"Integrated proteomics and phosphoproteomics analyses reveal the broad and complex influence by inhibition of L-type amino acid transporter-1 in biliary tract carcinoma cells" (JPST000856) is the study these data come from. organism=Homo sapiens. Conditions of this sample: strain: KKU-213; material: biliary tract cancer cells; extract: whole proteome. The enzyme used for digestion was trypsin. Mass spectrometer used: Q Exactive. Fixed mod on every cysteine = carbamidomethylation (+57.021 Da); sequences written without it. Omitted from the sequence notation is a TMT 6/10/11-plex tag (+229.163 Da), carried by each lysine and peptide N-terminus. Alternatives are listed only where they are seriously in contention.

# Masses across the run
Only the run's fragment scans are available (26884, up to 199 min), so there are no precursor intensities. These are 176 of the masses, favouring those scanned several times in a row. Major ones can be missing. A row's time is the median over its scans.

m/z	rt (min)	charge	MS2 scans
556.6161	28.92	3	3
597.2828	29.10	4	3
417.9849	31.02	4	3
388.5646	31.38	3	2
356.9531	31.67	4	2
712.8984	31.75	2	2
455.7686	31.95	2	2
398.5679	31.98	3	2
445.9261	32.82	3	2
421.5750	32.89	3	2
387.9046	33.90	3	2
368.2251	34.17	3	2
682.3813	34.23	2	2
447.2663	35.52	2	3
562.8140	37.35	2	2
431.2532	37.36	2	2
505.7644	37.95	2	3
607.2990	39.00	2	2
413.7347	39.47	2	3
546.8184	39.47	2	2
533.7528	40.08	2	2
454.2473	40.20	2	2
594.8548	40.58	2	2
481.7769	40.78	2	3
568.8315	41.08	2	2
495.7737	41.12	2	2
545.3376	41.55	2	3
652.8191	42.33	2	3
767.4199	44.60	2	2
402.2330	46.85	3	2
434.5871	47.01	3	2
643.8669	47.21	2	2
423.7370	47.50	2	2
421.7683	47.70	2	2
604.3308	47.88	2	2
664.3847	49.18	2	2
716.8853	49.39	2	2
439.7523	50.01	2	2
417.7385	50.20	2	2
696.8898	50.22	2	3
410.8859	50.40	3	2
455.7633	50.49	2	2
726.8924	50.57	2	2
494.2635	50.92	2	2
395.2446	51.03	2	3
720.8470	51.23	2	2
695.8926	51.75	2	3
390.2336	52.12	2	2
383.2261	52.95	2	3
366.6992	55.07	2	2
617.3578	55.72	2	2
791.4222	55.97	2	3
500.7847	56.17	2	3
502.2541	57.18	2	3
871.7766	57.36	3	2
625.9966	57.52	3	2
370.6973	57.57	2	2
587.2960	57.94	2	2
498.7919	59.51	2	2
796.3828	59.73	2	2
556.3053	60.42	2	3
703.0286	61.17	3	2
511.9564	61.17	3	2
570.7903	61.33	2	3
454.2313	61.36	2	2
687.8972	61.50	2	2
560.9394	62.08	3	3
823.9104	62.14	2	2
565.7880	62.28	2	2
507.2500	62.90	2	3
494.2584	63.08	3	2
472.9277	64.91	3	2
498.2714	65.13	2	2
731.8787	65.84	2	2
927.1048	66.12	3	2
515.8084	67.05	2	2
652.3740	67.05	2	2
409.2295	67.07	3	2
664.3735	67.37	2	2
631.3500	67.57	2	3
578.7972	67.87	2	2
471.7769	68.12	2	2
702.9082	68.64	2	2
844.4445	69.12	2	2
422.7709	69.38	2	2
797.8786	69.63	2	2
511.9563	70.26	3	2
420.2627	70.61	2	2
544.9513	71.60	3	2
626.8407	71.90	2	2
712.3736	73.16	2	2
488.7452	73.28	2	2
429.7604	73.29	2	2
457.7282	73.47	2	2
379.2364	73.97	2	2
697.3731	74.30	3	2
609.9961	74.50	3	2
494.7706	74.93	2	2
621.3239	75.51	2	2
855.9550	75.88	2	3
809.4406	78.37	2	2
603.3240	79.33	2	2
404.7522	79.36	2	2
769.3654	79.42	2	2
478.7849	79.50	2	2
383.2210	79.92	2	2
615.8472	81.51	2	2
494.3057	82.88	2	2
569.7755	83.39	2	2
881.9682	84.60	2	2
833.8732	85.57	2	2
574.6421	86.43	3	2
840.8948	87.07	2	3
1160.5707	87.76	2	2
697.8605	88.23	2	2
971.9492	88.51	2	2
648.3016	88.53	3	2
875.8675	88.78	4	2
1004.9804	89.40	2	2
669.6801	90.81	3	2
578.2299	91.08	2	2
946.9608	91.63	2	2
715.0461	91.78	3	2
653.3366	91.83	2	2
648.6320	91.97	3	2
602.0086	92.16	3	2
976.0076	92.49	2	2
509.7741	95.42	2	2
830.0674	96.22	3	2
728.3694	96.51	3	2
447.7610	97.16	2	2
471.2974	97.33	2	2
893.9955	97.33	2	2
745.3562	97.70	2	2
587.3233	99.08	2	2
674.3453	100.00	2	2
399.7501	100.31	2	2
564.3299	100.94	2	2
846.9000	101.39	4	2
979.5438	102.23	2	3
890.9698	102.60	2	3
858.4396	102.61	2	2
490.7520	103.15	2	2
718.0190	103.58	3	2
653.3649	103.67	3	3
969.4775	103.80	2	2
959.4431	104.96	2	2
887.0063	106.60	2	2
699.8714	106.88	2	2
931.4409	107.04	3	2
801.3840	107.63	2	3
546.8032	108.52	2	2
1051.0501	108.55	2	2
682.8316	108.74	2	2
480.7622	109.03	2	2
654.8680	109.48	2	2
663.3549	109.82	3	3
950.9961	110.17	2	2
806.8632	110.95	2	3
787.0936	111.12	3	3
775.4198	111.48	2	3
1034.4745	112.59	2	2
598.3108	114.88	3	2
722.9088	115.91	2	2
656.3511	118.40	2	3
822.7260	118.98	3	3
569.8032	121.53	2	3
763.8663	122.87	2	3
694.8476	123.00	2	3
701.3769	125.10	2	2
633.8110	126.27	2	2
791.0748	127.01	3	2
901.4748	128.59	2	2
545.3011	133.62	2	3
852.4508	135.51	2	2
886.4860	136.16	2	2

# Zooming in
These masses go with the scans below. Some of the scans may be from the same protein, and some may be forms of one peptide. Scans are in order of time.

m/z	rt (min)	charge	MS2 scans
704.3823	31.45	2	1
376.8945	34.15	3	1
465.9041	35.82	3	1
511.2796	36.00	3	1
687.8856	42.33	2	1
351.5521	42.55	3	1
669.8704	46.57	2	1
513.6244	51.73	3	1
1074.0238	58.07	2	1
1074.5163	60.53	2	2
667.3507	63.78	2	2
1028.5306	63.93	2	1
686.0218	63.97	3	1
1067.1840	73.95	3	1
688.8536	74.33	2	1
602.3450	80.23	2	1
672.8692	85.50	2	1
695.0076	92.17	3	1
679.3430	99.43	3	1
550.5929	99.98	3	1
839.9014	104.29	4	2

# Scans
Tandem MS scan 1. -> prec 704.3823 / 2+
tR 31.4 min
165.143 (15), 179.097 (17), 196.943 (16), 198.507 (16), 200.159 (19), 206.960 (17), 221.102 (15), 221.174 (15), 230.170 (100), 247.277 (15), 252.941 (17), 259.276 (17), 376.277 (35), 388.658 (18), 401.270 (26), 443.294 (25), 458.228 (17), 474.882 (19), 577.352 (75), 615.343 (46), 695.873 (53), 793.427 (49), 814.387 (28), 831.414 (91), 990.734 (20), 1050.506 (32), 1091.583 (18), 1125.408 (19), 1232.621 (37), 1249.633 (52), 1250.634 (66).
Peak labels: 376.277 -> y1, 577.352 -> y4, 793.427 -> y6, 443.294 -> b2, 615.343 -> b4, 831.414 -> b6, 814.387 -> b6-17, 695.873 -> precursor-17^2+, 230.170 -> whole tag
Top candidate: GRGDTDGGSK (65%)
From: Inverted formin-2 (INF2, Q27J81), if the peptide is right

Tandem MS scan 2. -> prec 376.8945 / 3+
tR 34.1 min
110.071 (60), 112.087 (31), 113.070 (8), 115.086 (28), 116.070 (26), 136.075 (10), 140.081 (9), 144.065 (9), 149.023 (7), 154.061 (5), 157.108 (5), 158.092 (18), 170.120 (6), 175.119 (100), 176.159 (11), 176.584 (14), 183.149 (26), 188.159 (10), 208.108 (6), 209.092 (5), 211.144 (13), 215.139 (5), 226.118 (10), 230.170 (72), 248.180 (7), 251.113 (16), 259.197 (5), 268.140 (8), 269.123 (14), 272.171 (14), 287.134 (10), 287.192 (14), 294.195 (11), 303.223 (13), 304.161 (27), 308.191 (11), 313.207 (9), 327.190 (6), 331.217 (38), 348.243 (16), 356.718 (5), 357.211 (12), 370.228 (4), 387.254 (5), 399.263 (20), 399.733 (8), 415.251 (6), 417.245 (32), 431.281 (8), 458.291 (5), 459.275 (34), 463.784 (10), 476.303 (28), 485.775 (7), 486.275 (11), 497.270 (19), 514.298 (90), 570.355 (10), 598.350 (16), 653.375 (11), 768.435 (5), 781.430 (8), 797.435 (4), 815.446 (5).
Peak labels: 175.119 -> y1, 304.161 -> y2, 417.245 -> y3, 514.298 -> y4, 399.733 -> y6^2+, 331.217 -> b1, 459.275 -> b2, 308.191 -> b3^2+, 356.718 -> b4^2+, 157.108 -> y1-18, 158.092 -> y1-17, 287.134 -> y2-17, 497.270 -> y4-17, 653.375 -> y5-17, 327.190 -> y5-17^2+, 781.430 -> y6-17, 598.350 -> b3-17, 303.223 -> a1, 431.281 -> a2, 183.149 -> PL-28 internal, 211.144 -> PL internal, 112.087 -> immonium R-17, 230.170 -> whole tag
Top candidate: TQRPLER (99%)
From: Envoplakin (EVPL, Q92817)

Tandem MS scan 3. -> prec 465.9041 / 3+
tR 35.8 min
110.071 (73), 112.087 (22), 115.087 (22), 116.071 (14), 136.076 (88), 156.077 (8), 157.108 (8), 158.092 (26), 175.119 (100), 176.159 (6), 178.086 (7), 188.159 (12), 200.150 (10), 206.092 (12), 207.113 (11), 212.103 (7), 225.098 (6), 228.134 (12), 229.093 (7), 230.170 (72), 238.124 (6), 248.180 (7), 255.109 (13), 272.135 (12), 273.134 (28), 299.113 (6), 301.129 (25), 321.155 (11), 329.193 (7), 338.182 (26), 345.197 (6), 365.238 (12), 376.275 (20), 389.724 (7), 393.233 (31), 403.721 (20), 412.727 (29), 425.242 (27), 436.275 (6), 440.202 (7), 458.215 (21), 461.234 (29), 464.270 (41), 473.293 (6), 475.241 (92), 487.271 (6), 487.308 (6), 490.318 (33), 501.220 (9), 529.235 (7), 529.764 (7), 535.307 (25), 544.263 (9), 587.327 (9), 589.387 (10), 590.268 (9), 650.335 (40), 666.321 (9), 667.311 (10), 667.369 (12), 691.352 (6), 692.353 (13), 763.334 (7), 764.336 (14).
Peak labels: 175.119 -> y1, 338.182 -> y2, 475.241 -> y3, 238.124 -> y3^2+, 590.268 -> y4, 393.233 -> b1, 464.270 -> b2, 535.307 -> b3, 650.335 -> b4, 403.721 -> b5^2+, 461.234 -> b6^2+, 529.764 -> b7^2+, 157.108 -> y1-18, 158.092 -> y1-17, 321.155 -> y2-17, 458.215 -> y3-17, 365.238 -> a1, 436.275 -> a2, 272.135 -> DR internal, 273.134 -> HY-28 internal, 301.129 -> HY internal, 110.071 -> immonium H, 112.087 -> immonium R-17, 136.076 -> immonium Y, 230.170 -> whole tag
Top candidate: YAADRN[Deamidated]HYR (99%)
From: Y-box-binding protein 1 (YBX1, P67809)

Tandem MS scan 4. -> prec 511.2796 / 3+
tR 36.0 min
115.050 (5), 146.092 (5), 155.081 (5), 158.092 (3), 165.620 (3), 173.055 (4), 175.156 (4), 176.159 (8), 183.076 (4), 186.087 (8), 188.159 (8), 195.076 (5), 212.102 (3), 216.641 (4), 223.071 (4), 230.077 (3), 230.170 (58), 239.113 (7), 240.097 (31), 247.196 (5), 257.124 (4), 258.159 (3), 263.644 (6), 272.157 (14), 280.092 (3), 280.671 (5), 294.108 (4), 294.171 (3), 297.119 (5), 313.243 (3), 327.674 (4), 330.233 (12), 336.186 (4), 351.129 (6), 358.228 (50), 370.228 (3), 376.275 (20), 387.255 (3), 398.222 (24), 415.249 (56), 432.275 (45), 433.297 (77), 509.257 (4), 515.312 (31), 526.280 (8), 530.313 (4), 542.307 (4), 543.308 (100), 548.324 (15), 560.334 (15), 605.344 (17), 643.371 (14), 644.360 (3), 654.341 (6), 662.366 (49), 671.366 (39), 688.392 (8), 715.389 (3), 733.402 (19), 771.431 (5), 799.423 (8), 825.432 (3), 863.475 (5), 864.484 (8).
Peak labels: 376.275 -> y1, 433.297 -> y2, 548.324 -> y3, 605.344 -> y4, 662.366 -> y5, 733.402 -> y6, 358.228 -> b1, 415.249 -> b2, 543.308 -> b3, 671.366 -> b4, 799.423 -> b5, 530.313 -> y3-18, 294.171 -> y4-18^2+, 644.360 -> y5-18, 715.389 -> y6-18, 398.222 -> b2-17, 526.280 -> b3-17, 654.341 -> b4-17, 330.233 -> a1, 387.255 -> a2, 515.312 -> a3, 643.371 -> a4, 771.431 -> a5, 115.050 -> GG internal, 158.092 -> GQ-28 internal, 173.055 -> GD internal, 186.087 -> GQ internal, 230.077 -> GGD internal, 257.124 -> QQ internal, 230.170 -> whole tag
Top candidate: QGQQQAGGDGK (99%)
From: a variant or close relative of Heterogeneous nuclear ribonucleoprotein U (HNRNPU, Q00839)

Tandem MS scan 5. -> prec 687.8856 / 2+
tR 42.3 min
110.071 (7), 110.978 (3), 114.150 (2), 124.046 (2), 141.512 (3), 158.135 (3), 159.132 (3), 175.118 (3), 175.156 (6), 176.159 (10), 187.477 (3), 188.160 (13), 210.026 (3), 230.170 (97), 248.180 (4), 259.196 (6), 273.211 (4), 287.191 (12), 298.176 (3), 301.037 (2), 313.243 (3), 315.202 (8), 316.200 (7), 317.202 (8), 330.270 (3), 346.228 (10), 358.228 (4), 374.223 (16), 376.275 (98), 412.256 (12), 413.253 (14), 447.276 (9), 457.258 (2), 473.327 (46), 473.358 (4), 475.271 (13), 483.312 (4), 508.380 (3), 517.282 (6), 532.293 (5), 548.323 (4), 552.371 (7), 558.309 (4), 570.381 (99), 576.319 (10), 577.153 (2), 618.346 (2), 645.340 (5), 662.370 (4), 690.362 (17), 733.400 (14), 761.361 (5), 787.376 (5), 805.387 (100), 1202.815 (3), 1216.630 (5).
Peak labels: 376.275 -> y1, 473.327 -> y2, 570.381 -> y3, 287.191 -> b1, 374.223 -> b2, 475.271 -> b3, 576.319 -> b4, 690.362 -> b5, 805.387 -> b6, 552.371 -> y3-18, 457.258 -> b3-18, 558.309 -> b4-18, 787.376 -> b6-18, 259.196 -> a1, 346.228 -> a2, 447.276 -> a3, 548.323 -> a4, 662.370 -> a5, 230.170 -> whole tag
Top candidate: GSTTNDPPK (99%)
From: Ribosomal RNA-processing protein 8 (RRP8, O43159)

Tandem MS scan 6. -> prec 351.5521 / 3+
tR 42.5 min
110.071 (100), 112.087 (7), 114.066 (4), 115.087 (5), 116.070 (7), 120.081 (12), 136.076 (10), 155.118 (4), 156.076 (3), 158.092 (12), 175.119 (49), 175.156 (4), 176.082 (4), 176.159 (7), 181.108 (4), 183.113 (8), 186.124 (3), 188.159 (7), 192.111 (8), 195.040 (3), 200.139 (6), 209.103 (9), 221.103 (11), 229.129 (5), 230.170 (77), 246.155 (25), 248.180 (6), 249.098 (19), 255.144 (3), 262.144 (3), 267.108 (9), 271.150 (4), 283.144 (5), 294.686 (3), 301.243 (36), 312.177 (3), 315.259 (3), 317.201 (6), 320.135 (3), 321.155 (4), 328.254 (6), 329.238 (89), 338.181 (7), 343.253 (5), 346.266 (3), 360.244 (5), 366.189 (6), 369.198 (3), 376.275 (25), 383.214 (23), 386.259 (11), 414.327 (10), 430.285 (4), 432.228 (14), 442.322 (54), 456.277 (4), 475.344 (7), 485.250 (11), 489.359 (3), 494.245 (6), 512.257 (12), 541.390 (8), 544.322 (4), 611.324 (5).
Peak labels: 175.119 -> y1, 246.155 -> y2, 383.214 -> y3, 192.111 -> y3^2+, 512.257 -> y4, 611.324 -> y5, 329.238 -> b1, 442.322 -> b2, 541.390 -> b3, 158.092 -> y1-17, 229.129 -> y2-17, 366.189 -> y3-17, 494.245 -> y4-18, 301.243 -> a1, 414.327 -> a2, 181.108 -> HA-28 internal, 209.103 -> HA internal, 249.098 -> EH-18 internal, 267.108 -> EH internal, 110.071 -> immonium H, 112.087 -> immonium R-17, 230.170 -> whole tag
Top candidate: VIVEHAR (99%)
From: Serine/arginine-rich splicing factor 6 (SRSF6, Q13247) (or a close relative)

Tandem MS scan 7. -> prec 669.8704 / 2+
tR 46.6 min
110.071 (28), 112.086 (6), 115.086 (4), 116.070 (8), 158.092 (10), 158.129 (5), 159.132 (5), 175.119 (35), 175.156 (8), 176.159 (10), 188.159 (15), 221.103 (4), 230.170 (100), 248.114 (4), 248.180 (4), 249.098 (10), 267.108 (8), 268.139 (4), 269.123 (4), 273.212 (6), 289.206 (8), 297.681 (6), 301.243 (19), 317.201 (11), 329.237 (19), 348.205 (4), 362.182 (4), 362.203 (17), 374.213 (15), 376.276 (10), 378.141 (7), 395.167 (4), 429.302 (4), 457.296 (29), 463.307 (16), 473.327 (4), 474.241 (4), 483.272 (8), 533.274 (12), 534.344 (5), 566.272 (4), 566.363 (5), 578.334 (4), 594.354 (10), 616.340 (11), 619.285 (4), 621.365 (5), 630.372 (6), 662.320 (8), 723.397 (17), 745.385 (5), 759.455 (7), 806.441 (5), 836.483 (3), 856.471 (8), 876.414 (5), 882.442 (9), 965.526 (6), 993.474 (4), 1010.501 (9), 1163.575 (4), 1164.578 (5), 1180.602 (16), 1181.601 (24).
Peak labels: 175.119 -> y1, 374.213 -> y3, 616.340 -> y5, 745.385 -> y6, 882.442 -> y7, 1010.501 -> y8, 329.237 -> b1, 457.296 -> b2, 594.354 -> b3, 723.397 -> b4, 362.203 -> b4^2+, 836.483 -> b5, 965.526 -> b6, 158.092 -> y1-17, 993.474 -> y8-17, 301.243 -> a1, 429.302 -> a2, 566.363 -> a3, 395.167 -> QHE internal, 110.071 -> immonium H, 112.086 -> immonium R-17, 230.170 -> whole tag
Top candidate: VQHELEAQR (99%)
From: Envoplakin (EVPL, Q92817)

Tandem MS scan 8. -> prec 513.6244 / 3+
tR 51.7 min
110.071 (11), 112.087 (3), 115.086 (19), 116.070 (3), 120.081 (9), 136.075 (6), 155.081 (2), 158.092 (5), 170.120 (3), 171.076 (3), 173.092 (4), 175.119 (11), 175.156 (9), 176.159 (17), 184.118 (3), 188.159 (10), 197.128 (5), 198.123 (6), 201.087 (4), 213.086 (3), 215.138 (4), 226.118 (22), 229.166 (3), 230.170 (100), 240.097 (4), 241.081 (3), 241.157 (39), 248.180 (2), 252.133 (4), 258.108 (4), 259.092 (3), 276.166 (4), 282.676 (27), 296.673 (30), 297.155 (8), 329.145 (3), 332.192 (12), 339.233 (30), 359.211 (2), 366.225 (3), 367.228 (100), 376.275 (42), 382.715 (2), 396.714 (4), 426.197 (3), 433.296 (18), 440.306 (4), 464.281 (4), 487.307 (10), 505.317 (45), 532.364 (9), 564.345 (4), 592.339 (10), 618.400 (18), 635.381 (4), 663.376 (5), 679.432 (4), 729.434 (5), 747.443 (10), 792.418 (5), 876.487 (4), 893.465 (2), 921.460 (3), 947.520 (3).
Peak labels: 376.275 -> y1, 505.317 -> y2, 618.400 -> y3, 747.443 -> y4, 876.487 -> y5, 947.520 -> y6, 367.228 -> b1, 184.118 -> b1^2+, 464.281 -> b2, 592.339 -> b3, 296.673 -> b3^2+, 663.376 -> b4, 332.192 -> b4^2+, 792.418 -> b5, 396.714 -> b5^2+, 921.460 -> b6, 487.307 -> y2-18, 729.434 -> y4-18, 339.233 -> a1, 564.345 -> a3, 635.381 -> a4, 893.465 -> a6, 173.092 -> AE-28 internal, 198.123 -> PQ-28 internal, 201.087 -> AE internal, 226.118 -> PQ internal, 241.081 -> EE-18 internal, 259.092 -> EE internal, 297.155 -> PQA internal, 329.145 -> QAE internal, 426.197 -> PQAE internal, 110.071 -> immonium H, 230.170 -> whole tag
Top candidate: HPQAEEIEK (99%)
From: Envoplakin (EVPL, Q92817)

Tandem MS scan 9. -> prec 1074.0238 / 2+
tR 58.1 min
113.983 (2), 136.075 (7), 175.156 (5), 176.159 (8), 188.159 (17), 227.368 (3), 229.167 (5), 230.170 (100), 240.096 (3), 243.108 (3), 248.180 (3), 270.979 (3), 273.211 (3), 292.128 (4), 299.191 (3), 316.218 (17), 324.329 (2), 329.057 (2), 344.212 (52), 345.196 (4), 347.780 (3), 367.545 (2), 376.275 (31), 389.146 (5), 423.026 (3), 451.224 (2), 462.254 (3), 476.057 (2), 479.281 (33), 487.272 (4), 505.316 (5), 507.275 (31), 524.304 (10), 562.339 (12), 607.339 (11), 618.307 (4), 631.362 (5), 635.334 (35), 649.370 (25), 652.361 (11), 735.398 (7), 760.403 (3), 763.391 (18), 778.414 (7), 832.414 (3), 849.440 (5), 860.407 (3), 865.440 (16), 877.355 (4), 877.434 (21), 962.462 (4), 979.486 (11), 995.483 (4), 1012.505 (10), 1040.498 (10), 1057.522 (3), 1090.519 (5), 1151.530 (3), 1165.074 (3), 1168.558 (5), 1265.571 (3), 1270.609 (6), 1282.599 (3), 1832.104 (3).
Peak labels: 376.275 -> y1, 505.316 -> y2, 562.339 -> y3, 649.370 -> y4, 778.414 -> y5, 865.440 -> y6, 979.486 -> y7, 1270.609 -> y9, 344.212 -> b1, 507.275 -> b2, 635.334 -> b3, 763.391 -> b4, 877.434 -> b5, 1040.498 -> b6, 1168.558 -> b7, 1282.599 -> b8, 631.362 -> y4-18, 760.403 -> y5-18, 962.462 -> y7-17, 1090.519 -> y8-17, 618.307 -> b3-17, 860.407 -> b5-17, 1151.530 -> b7-17, 1265.571 -> b8-17, 316.218 -> a1, 479.281 -> a2, 607.339 -> a3, 735.398 -> a4, 849.440 -> a5, 1012.505 -> a6, 243.108 -> QN internal, 292.128 -> YQ internal, 136.075 -> immonium Y, 230.170 -> whole tag
Top candidate: NYQQNYQNSESGEK (99%)
From: Y-box-binding protein 1 (YBX1, P67809)

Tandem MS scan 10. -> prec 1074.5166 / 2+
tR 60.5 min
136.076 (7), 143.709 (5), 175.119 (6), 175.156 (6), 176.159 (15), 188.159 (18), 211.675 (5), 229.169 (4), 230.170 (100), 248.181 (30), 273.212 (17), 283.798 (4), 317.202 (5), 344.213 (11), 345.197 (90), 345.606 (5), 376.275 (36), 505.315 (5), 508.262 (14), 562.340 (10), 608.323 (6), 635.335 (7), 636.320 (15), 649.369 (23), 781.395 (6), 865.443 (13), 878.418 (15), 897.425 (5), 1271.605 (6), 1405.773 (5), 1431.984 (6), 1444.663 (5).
Against scan 9, this peptide measures about 0.99 Da heavier. Shared peaks include that scan's y1, y2, y3, y4 and y6. Moved by the same mass: scan 9's b1 to 345.197, b2 to 508.262, b3 to 636.320, b5 to 878.418.
Peak labels: 376.275 -> y1, 505.315 -> y2, 562.340 -> y3, 649.369 -> y4, 865.443 -> y6, 345.197 -> b1, 508.262 -> b2, 636.320 -> b3, 878.418 -> b5, 317.202 -> a1, 608.323 -> a3, 136.076 -> immonium Y, 230.170 -> whole tag
Top candidate: N[Deamidated]YQQNYQNSESGEK (98%)
From: Y-box-binding protein 1 (YBX1, P67809)

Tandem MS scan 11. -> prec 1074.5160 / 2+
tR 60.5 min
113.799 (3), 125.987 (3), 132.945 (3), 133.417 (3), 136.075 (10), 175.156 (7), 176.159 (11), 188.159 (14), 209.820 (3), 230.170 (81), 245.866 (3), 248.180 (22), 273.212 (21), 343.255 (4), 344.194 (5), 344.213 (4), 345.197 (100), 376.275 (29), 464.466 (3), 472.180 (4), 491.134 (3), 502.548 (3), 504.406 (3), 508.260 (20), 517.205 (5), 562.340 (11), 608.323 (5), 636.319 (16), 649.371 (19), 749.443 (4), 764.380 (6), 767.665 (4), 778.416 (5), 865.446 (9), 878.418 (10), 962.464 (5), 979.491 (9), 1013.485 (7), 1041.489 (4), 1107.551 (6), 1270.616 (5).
Same precursor as scan 10 and at about the same time. Shared peaks include scan 10's b1, b2, b3, b5, y1, y3, y4 and y6.
Peak labels: 376.275 -> y1, 562.340 -> y3, 649.371 -> y4, 778.416 -> y5, 865.446 -> y6, 979.491 -> y7, 1107.551 -> y8, 1270.616 -> y9, 345.197 -> b1, 508.260 -> b2, 636.319 -> b3, 764.380 -> b4, 878.418 -> b5, 1041.489 -> b6, 962.464 -> y7-17, 608.323 -> a3, 1013.485 -> a6, 136.075 -> immonium Y, 230.170 -> whole tag
Top candidate: N[Deamidated]YQQNYQNSESGEK (98%)
From: Y-box-binding protein 1 (YBX1, P67809)

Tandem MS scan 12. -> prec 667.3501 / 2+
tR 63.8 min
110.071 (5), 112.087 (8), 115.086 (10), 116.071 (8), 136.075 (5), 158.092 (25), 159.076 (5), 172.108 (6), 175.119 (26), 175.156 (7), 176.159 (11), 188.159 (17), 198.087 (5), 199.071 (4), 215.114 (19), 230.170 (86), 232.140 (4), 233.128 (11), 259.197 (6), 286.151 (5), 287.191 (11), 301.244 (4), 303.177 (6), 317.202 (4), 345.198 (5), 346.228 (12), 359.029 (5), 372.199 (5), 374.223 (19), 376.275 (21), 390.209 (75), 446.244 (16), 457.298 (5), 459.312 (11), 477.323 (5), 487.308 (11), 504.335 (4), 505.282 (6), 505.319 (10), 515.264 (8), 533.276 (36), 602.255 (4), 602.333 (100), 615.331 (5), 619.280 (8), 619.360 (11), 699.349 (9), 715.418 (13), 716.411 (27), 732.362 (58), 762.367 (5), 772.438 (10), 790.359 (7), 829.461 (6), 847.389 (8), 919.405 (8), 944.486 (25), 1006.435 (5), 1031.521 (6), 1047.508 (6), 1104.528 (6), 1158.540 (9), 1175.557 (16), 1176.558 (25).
Peak labels: 175.119 -> y1, 232.140 -> y2, 303.177 -> y3, 390.209 -> y4, 619.280 -> y7, 732.362 -> y8, 847.389 -> y9, 1047.508 -> y11, 287.191 -> b1, 374.223 -> b2, 487.308 -> b3, 602.333 -> b4, 715.418 -> b5, 772.438 -> b6, 829.461 -> b7, 944.486 -> b8, 1031.521 -> b9, 158.092 -> y1-17, 215.114 -> y2-17, 286.151 -> y3-17, 372.199 -> y4-18, 602.255 -> y7-17, 259.197 -> a1, 346.228 -> a2, 459.312 -> a3, 159.076 -> SA internal, 112.087 -> immonium R-17, 230.170 -> whole tag
Top candidate: GSLDLGGDSAGR (99%)
From: Heterogeneous nuclear ribonucleoprotein U (HNRNPU, Q00839)

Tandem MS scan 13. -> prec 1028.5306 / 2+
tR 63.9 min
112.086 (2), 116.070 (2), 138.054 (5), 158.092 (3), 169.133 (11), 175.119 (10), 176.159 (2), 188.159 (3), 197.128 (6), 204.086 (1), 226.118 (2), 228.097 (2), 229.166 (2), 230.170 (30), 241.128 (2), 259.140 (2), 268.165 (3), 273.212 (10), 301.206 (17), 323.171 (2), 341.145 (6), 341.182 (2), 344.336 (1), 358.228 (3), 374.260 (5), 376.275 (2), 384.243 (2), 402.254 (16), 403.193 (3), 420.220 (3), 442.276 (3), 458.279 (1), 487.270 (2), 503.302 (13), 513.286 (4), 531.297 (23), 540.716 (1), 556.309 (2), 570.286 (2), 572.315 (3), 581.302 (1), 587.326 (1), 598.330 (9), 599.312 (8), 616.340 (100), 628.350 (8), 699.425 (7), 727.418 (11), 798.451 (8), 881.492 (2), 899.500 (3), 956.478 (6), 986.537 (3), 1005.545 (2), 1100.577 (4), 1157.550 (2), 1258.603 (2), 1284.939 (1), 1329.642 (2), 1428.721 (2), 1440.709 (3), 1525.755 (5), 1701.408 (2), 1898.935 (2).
Peak labels: 175.119 -> y1, 420.220 -> y4, 616.340 -> y6, 956.478 -> y10, 1157.550 -> y12, 1258.603 -> y13, 1329.642 -> y14, 1525.755 -> y16, 301.206 -> b1, 402.254 -> b2, 531.297 -> b3, 628.350 -> b4, 727.418 -> b5, 798.451 -> b6, 899.500 -> b7, 986.537 -> b8, 1100.577 -> b9, 1440.709 -> b13, 158.092 -> y1-17, 259.140 -> y2-17, 403.193 -> y4-17, 598.330 -> y6-18, 599.312 -> y6-17, 384.243 -> b2-18, 513.286 -> b3-18, 881.492 -> b7-18, 273.212 -> a1, 374.260 -> a2, 503.302 -> a3, 699.425 -> a5, 169.133 -> PV-28 internal, 197.128 -> PV internal, 226.118 -> PAG internal, 268.165 -> PVA internal, 341.145 -> PAGD internal, 341.182 -> PVGS internal, 570.286 -> PVATSN internal, 112.086 -> immonium R-17, 230.170 -> whole tag
Top candidate: ATEPVATSNPAGDPVGSTR (99%)
From: Inverted formin-2 (INF2, Q27J81)

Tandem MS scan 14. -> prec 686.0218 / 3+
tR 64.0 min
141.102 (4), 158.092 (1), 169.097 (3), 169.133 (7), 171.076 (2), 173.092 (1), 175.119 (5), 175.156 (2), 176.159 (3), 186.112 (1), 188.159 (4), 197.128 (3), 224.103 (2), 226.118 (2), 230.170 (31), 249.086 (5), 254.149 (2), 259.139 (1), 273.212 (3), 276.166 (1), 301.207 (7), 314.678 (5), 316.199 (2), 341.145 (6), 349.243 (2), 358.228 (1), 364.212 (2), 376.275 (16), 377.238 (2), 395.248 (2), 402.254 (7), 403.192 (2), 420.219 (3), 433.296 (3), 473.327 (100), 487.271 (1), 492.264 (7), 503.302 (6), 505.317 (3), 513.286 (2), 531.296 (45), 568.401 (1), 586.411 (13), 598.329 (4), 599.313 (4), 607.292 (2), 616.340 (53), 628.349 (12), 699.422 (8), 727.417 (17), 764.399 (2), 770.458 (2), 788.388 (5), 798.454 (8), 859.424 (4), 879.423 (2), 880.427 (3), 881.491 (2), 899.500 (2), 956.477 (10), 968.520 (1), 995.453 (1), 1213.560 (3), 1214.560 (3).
Same neutral mass as scan 13, at another charge and at about the same time. Recurring here: that scan's b4, b5, b6, b7, y1, y4, y6 and y10.
Peak labels: 175.119 -> y1, 276.166 -> y2, 420.219 -> y4, 616.340 -> y6, 788.388 -> y8, 859.424 -> y9, 956.477 -> y10, 301.207 -> b1, 402.254 -> b2, 531.296 -> b3, 628.349 -> b4, 727.417 -> b5, 798.454 -> b6, 899.500 -> b7, 158.092 -> y1-17, 259.139 -> y2-17, 403.192 -> y4-17, 598.329 -> y6-18, 599.313 -> y6-17, 513.286 -> b3-18, 881.491 -> b7-18, 968.520 -> b8-18, 273.212 -> a1, 503.302 -> a3, 699.422 -> a5, 770.458 -> a6, 141.102 -> PA-28 internal, 169.097 -> PA internal, 169.133 -> PV-28 internal, 173.092 -> AT internal, 197.128 -> PV internal, 226.118 -> PAG internal, 254.149 -> PVG internal, 341.145 -> PAGD internal, 230.170 -> whole tag
Top candidate: ATEPVATSNPAGDPVGSTR (99%)
From: Inverted formin-2 (INF2, Q27J81)

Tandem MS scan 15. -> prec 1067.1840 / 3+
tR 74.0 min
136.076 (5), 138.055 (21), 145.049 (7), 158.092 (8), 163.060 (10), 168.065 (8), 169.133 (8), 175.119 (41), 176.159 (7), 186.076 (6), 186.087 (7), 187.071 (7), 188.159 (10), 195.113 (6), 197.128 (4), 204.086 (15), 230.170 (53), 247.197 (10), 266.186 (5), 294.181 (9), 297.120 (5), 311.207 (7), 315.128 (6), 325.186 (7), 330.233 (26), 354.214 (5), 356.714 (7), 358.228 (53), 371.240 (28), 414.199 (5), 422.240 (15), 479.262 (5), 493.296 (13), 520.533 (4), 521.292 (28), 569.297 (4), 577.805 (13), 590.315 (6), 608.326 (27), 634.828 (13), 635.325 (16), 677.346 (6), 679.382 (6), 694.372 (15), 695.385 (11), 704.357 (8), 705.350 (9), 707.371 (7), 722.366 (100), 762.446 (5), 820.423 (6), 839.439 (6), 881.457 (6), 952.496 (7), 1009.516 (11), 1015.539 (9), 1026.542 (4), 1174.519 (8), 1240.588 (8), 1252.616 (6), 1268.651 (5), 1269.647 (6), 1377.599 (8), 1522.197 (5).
Peak labels: 175.119 -> y1, 371.240 -> y3, 356.714 -> y6^2+, 1026.542 -> y10, 577.805 -> y11^2+, 1268.651 -> y12, 634.828 -> y12^2+, 358.228 -> b1, 521.292 -> b2, 608.326 -> b3, 722.366 -> b4, 1015.539 -> b7, 158.092 -> y1-17, 354.214 -> y3-17, 881.457 -> y8-17, 952.496 -> y9-17, 1009.516 -> y10-17, 590.315 -> b3-18, 704.357 -> b4-18, 330.233 -> a1, 493.296 -> a2, 694.372 -> a4, 169.133 -> PV-28 internal, 186.087 -> QG internal, 187.071 -> GE internal, 195.113 -> PP internal, 197.128 -> PV internal, 294.181 -> PPV internal, 297.120 -> QGE-18 internal, 315.128 -> QGE internal, 325.186 -> PVQ internal, 414.199 -> VQGE internal, 422.240 -> PPVQ internal, 479.262 -> PPVQG internal, 136.076 -> immonium Y, 230.170 -> whole tag, 635.325 -> y12^2+ isotope, 1269.647 -> y12 isotope
Top candidate: QYSNPPVQGEVMEGADNQGAGEQGRPVR (90%)
From: Y-box-binding protein 1 (YBX1, P67809)

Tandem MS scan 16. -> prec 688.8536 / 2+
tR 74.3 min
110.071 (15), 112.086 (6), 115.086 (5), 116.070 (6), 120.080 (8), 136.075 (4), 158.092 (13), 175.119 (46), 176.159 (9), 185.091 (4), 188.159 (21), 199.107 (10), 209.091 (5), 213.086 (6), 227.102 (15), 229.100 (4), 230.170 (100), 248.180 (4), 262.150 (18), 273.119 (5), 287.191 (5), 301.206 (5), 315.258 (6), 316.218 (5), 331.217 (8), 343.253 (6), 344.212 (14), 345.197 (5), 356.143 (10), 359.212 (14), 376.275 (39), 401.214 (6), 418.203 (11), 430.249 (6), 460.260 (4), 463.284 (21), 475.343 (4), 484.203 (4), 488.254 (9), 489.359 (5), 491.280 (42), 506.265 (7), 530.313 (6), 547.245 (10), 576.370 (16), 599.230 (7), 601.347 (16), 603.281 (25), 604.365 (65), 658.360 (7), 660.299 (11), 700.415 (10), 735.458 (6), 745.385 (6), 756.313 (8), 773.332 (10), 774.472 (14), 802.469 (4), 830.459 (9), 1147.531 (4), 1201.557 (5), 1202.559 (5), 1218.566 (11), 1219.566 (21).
Peak labels: 175.119 -> y1, 418.203 -> y3, 547.245 -> y4, 287.191 -> b1, 344.212 -> b2, 491.280 -> b3, 604.365 -> b4, 830.459 -> b6, 158.092 -> y1-17, 273.119 -> y2-17, 756.313 -> y6-17, 316.218 -> a2, 463.284 -> a3, 576.370 -> a4, 802.469 -> a6, 356.143 -> PEE internal, 484.203 -> PEEQ internal, 599.230 -> PEEQD internal, 112.086 -> immonium R-17, 120.080 -> immonium F, 230.170 -> whole tag
Top candidate: GGFLPEEQDR (99%)
From: Kinesin-like protein KIF15 (KIF15, Q9NS87)

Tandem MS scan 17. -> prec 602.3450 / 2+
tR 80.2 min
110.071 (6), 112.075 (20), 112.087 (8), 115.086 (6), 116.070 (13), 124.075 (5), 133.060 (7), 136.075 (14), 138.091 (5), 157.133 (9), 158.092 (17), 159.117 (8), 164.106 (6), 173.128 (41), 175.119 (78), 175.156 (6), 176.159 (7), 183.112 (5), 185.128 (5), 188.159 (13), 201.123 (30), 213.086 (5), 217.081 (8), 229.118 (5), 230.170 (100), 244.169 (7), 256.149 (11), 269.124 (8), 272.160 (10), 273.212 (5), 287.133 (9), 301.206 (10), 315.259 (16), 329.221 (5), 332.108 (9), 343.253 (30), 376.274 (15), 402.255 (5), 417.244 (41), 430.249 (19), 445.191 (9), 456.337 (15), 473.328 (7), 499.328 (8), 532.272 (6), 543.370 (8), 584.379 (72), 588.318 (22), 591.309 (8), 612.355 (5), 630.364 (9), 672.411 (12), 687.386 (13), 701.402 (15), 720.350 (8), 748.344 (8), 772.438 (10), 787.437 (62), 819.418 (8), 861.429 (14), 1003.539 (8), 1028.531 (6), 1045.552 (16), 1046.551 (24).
Peak labels: 175.119 -> y1, 417.244 -> y3, 532.272 -> y4, 748.344 -> y6, 861.429 -> y7, 343.253 -> b1, 456.337 -> b2, 543.370 -> b3, 672.411 -> b4, 787.437 -> b5, 158.092 -> y1-17, 287.133 -> y2-17, 315.259 -> a1, 332.108 -> SED internal, 445.191 -> LSED internal, 112.087 -> immonium R-17, 230.170 -> whole tag
Top candidate: ILSEDIER (99%)
From: Kinesin-like protein KIF15 (KIF15, Q9NS87)

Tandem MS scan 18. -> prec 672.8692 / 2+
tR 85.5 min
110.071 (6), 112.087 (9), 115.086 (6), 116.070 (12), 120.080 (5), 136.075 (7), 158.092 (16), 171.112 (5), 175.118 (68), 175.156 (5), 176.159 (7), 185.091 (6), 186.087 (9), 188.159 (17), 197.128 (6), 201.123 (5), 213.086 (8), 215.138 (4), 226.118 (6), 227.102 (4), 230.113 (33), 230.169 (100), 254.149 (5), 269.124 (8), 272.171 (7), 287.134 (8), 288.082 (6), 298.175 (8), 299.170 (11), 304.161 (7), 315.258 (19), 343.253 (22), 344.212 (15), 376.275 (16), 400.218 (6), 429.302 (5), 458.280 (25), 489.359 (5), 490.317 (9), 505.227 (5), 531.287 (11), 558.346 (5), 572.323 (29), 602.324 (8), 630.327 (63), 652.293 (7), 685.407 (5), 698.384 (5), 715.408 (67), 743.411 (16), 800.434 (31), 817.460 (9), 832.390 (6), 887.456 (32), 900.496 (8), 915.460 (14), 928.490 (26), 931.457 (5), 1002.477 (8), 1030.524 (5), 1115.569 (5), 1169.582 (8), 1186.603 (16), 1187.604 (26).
Peak labels: 175.118 -> y1, 304.161 -> y2, 602.324 -> y5, 715.408 -> y6, 887.456 -> y8, 1002.477 -> y9, 343.253 -> b1, 458.280 -> b2, 630.327 -> b4, 743.411 -> b5, 800.434 -> b6, 928.490 -> b7, 158.092 -> y1-17, 287.134 -> y2-17, 400.218 -> y3-17, 698.384 -> y6-17, 315.258 -> a1, 900.496 -> a7, 171.112 -> LG internal, 186.087 -> GQ internal, 288.082 -> DGD internal, 299.170 -> LGQ internal, 112.087 -> immonium R-17, 230.169 -> whole tag
Top candidate: LDGDLGQIER (99%)
From: Envoplakin (EVPL, Q92817)

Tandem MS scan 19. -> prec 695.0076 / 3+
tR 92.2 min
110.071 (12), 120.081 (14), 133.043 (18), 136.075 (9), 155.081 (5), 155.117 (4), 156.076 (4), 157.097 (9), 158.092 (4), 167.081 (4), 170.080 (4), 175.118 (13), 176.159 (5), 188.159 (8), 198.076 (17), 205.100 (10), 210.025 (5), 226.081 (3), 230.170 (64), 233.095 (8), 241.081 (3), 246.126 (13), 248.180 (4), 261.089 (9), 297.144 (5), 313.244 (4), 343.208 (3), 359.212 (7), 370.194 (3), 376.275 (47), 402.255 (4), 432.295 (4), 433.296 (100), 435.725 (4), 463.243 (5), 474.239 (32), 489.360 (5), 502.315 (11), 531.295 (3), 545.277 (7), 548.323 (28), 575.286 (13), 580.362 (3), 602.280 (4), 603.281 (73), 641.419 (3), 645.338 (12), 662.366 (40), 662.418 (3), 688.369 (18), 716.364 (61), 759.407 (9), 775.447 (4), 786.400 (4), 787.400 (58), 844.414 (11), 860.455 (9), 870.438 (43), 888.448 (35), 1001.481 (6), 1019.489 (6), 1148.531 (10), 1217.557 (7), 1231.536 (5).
Peak labels: 376.275 -> y1, 433.296 -> y2, 548.323 -> y3, 662.366 -> y4, 775.447 -> y5, 359.212 -> b1, 474.239 -> b2, 603.281 -> b3, 716.364 -> b4, 787.400 -> b5, 888.448 -> b6, 1019.489 -> b7, 1148.531 -> b8, 531.295 -> y3-17, 645.338 -> y4-17, 870.438 -> b6-18, 1001.481 -> b7-18, 575.286 -> a3, 688.369 -> a4, 759.407 -> a5, 860.455 -> a6, 205.100 -> TM-28 internal, 233.095 -> TM internal, 261.089 -> ME internal, 133.043 -> immonium C(cam), 230.170 -> whole tag
Top candidate: EDEIATMECINN[Deamidated]GK (99%)
From: 4-trimethylaminobutyraldehyde dehydrogenase (ALDH9A1, P49189)

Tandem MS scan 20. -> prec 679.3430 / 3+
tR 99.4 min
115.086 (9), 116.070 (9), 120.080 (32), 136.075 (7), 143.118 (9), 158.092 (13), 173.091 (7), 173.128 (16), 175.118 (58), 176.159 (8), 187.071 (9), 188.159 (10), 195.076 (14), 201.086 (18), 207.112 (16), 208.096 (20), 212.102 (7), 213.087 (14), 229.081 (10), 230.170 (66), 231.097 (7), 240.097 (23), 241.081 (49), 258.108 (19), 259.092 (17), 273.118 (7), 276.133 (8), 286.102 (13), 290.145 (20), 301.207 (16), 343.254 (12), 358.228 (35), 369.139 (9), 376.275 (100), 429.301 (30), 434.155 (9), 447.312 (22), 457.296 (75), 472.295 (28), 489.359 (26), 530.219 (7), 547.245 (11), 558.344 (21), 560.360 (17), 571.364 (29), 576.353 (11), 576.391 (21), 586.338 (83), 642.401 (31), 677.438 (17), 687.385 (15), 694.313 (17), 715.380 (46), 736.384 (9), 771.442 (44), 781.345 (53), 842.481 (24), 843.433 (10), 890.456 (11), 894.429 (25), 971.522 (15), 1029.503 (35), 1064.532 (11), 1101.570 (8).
Peak labels: 175.118 -> y1, 290.145 -> y2, 547.245 -> y4, 694.313 -> y5, 781.345 -> y6, 894.429 -> y7, 1064.532 -> y9, 301.207 -> b1, 358.228 -> b2, 457.296 -> b3, 586.338 -> b4, 715.380 -> b5, 843.433 -> b6, 1029.503 -> b8, 158.092 -> y1-17, 273.118 -> y2-17, 530.219 -> y4-17, 429.301 -> a3, 558.344 -> a4, 687.385 -> a5, 187.071 -> EG internal, 231.097 -> EE-28 internal, 240.097 -> EQ-18 internal, 241.081 -> EE-18 internal, 258.108 -> EQ internal, 259.092 -> EE internal, 276.133 -> FQ internal, 120.080 -> immonium F, 230.170 -> whole tag
Top candidate: AGVEEQEGLLSFQEDR (99%)
From: Envoplakin (EVPL, Q92817)

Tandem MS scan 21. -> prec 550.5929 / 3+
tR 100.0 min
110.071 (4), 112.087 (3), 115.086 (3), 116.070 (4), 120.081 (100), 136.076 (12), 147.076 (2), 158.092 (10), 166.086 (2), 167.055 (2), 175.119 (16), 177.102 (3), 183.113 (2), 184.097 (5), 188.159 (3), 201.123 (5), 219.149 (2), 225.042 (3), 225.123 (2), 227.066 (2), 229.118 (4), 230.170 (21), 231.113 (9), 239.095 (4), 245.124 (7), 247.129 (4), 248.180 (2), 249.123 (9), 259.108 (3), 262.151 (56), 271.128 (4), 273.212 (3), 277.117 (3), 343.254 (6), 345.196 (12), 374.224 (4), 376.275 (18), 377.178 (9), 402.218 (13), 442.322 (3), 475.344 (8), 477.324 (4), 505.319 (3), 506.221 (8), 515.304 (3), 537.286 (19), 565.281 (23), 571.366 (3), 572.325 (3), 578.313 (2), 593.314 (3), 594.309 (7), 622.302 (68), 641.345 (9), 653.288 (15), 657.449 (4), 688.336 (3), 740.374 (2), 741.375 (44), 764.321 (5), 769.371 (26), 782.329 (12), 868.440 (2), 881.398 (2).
Peak labels: 175.119 -> y1, 262.151 -> y2, 377.178 -> y3, 506.221 -> y4, 653.288 -> y5, 782.329 -> y6, 881.398 -> y7, 345.196 -> b1, 402.218 -> b2, 565.281 -> b3, 622.302 -> b4, 769.371 -> b5, 868.440 -> b6, 158.092 -> y1-17, 245.124 -> y2-17, 764.321 -> y6-18, 374.224 -> a2, 537.286 -> a3, 594.309 -> a4, 741.375 -> a5, 201.123 -> VE-28 internal, 229.118 -> VE internal, 249.123 -> EF-28 internal, 259.108 -> EF-18 internal, 277.117 -> EF internal, 112.087 -> immonium R-17, 120.081 -> immonium F, 136.076 -> immonium Y, 230.170 -> whole tag
Top candidate: N[Deamidated]GYGFVEFEDSR (99%)
From: Serine/arginine-rich splicing factor 6 (SRSF6, Q13247)

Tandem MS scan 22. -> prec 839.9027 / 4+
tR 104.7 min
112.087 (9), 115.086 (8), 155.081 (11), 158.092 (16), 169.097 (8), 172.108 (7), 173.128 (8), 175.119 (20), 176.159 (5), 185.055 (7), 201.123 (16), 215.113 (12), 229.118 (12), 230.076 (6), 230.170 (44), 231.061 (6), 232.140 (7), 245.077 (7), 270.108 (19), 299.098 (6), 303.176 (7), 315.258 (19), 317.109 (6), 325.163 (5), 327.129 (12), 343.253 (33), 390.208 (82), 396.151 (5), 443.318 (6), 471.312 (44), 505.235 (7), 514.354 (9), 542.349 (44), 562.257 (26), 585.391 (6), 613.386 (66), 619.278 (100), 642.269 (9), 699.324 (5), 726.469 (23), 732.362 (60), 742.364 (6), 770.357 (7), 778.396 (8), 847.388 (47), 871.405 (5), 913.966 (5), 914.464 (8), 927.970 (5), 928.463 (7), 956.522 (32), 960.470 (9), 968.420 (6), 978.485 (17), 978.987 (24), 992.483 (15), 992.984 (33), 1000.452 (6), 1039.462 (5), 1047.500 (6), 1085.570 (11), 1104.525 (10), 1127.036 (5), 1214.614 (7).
Compared with scan 12, this peptide measures about 2022.90 Da heavier. Shared peaks include scan 12's y1, y2, y3, y4, y7, y8, y9 and y11.
Peak labels: 175.119 -> y1, 232.140 -> y2, 303.176 -> y3, 390.208 -> y4, 505.235 -> y5, 562.257 -> y6, 619.278 -> y7, 732.362 -> y8, 847.388 -> y9, 960.470 -> y10, 1047.500 -> y11, 1104.525 -> y12, 343.253 -> b1, 471.312 -> b2, 542.349 -> b3, 613.386 -> b4, 726.469 -> b5, 956.522 -> b7, 1085.570 -> b8, 1214.614 -> b9, 778.396 -> b13^2+, 927.970 -> b16^2+, 992.483 -> b17^2+, 1127.036 -> b20^2+, 158.092 -> y1-17, 215.113 -> y2-17, 315.258 -> a1, 443.318 -> a2, 514.354 -> a3, 585.391 -> a4, 155.081 -> PG internal, 169.097 -> PA internal, 173.128 -> SL-28 internal, 201.123 -> SL internal, 229.118 -> LD internal, 230.076 -> GN[Deamidated]G internal, 231.061 -> DD internal, 245.077 -> DE internal, 270.108 -> PGN[Deamidated] internal, 317.109 -> GN[Deamidated]GS internal, 327.129 -> PGN[Deamidated]G internal, 112.087 -> immonium R-17, 230.170 -> whole tag, 992.984 -> b17^2+ isotope
Top candidate: LQAALDDEEAGGRPAMEPGN[Deamidated]GSLDLGGDSAGR (90%)
From: Heterogeneous nuclear ribonucleoprotein U (HNRNPU, Q00839)

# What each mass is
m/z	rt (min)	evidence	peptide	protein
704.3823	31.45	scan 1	GRGDTDGGSK (uncertain)	INF2, if the peptide is right
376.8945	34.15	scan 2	TQRPLER	EVPL
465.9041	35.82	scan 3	YAADRN[Deamidated]HYR	YBX1
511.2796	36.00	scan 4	QGQQQAGGDGK	a variant or close relative of HNRNPU
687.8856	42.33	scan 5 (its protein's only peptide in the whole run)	GSTTNDPPK	RRP8 (rests on one peptide)
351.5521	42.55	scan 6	VIVEHAR	SRSF6 (or a close relative)
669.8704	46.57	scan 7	VQHELEAQR	EVPL
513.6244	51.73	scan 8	HPQAEEIEK	EVPL
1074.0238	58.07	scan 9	NYQQNYQNSESGEK	YBX1
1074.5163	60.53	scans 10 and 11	N[Deamidated]YQQNYQNSESGEK	YBX1
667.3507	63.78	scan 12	GSLDLGGDSAGR	HNRNPU
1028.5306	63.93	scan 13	ATEPVATSNPAGDPVGSTR	INF2
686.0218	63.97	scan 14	ATEPVATSNPAGDPVGSTR	INF2
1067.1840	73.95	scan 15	QYSNPPVQGEVMEGADNQGAGEQGRPVR	YBX1
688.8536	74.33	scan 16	GGFLPEEQDR	KIF15
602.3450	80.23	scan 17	ILSEDIER	KIF15
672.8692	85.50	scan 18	LDGDLGQIER	EVPL
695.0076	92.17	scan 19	EDEIATMECINN[Deamidated]GK	ALDH9A1
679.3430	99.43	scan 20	AGVEEQEGLLSFQEDR	EVPL
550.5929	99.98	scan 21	N[Deamidated]GYGFVEFEDSR	SRSF6
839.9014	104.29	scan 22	LQAALDDEEAGGRPAMEPGN[Deamidated]GSLDLGGDSAGR	HNRNPU

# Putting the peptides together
- Scans 2, 7, 8, 18 and 20: 5 peptides of Envoplakin (EVPL, Q92817). These scans cover residues 109-117, 534-543, 931-939, 947-953 and 1414-1429 of its 2033 residues.
- Scans 3, 9, 10, 11 and 15: 3 peptides of Y-box-binding protein 1 (YBX1, P67809). These scans cover residues 138-146, 157-170 and 207-234 of its 324 residues.
- Scans 4, 12 and 22: 3 peptides of Heterogeneous nuclear ribonucleoprotein U (HNRNPU, Q00839) or of its close relatives.
- Scans 6 and 21: 2 peptides of Serine/arginine-rich splicing factor 6 (SRSF6, Q13247). These scans cover residues 35-46 and 65-71 of its 344 residues. 1 of the peptides could also come from a close relative.
- Scans 16 and 17: 2 peptides of Kinesin-like protein KIF15 (KIF15, Q9NS87). These scans cover residues 479-488 and 1051-1058 of its 1388 residues.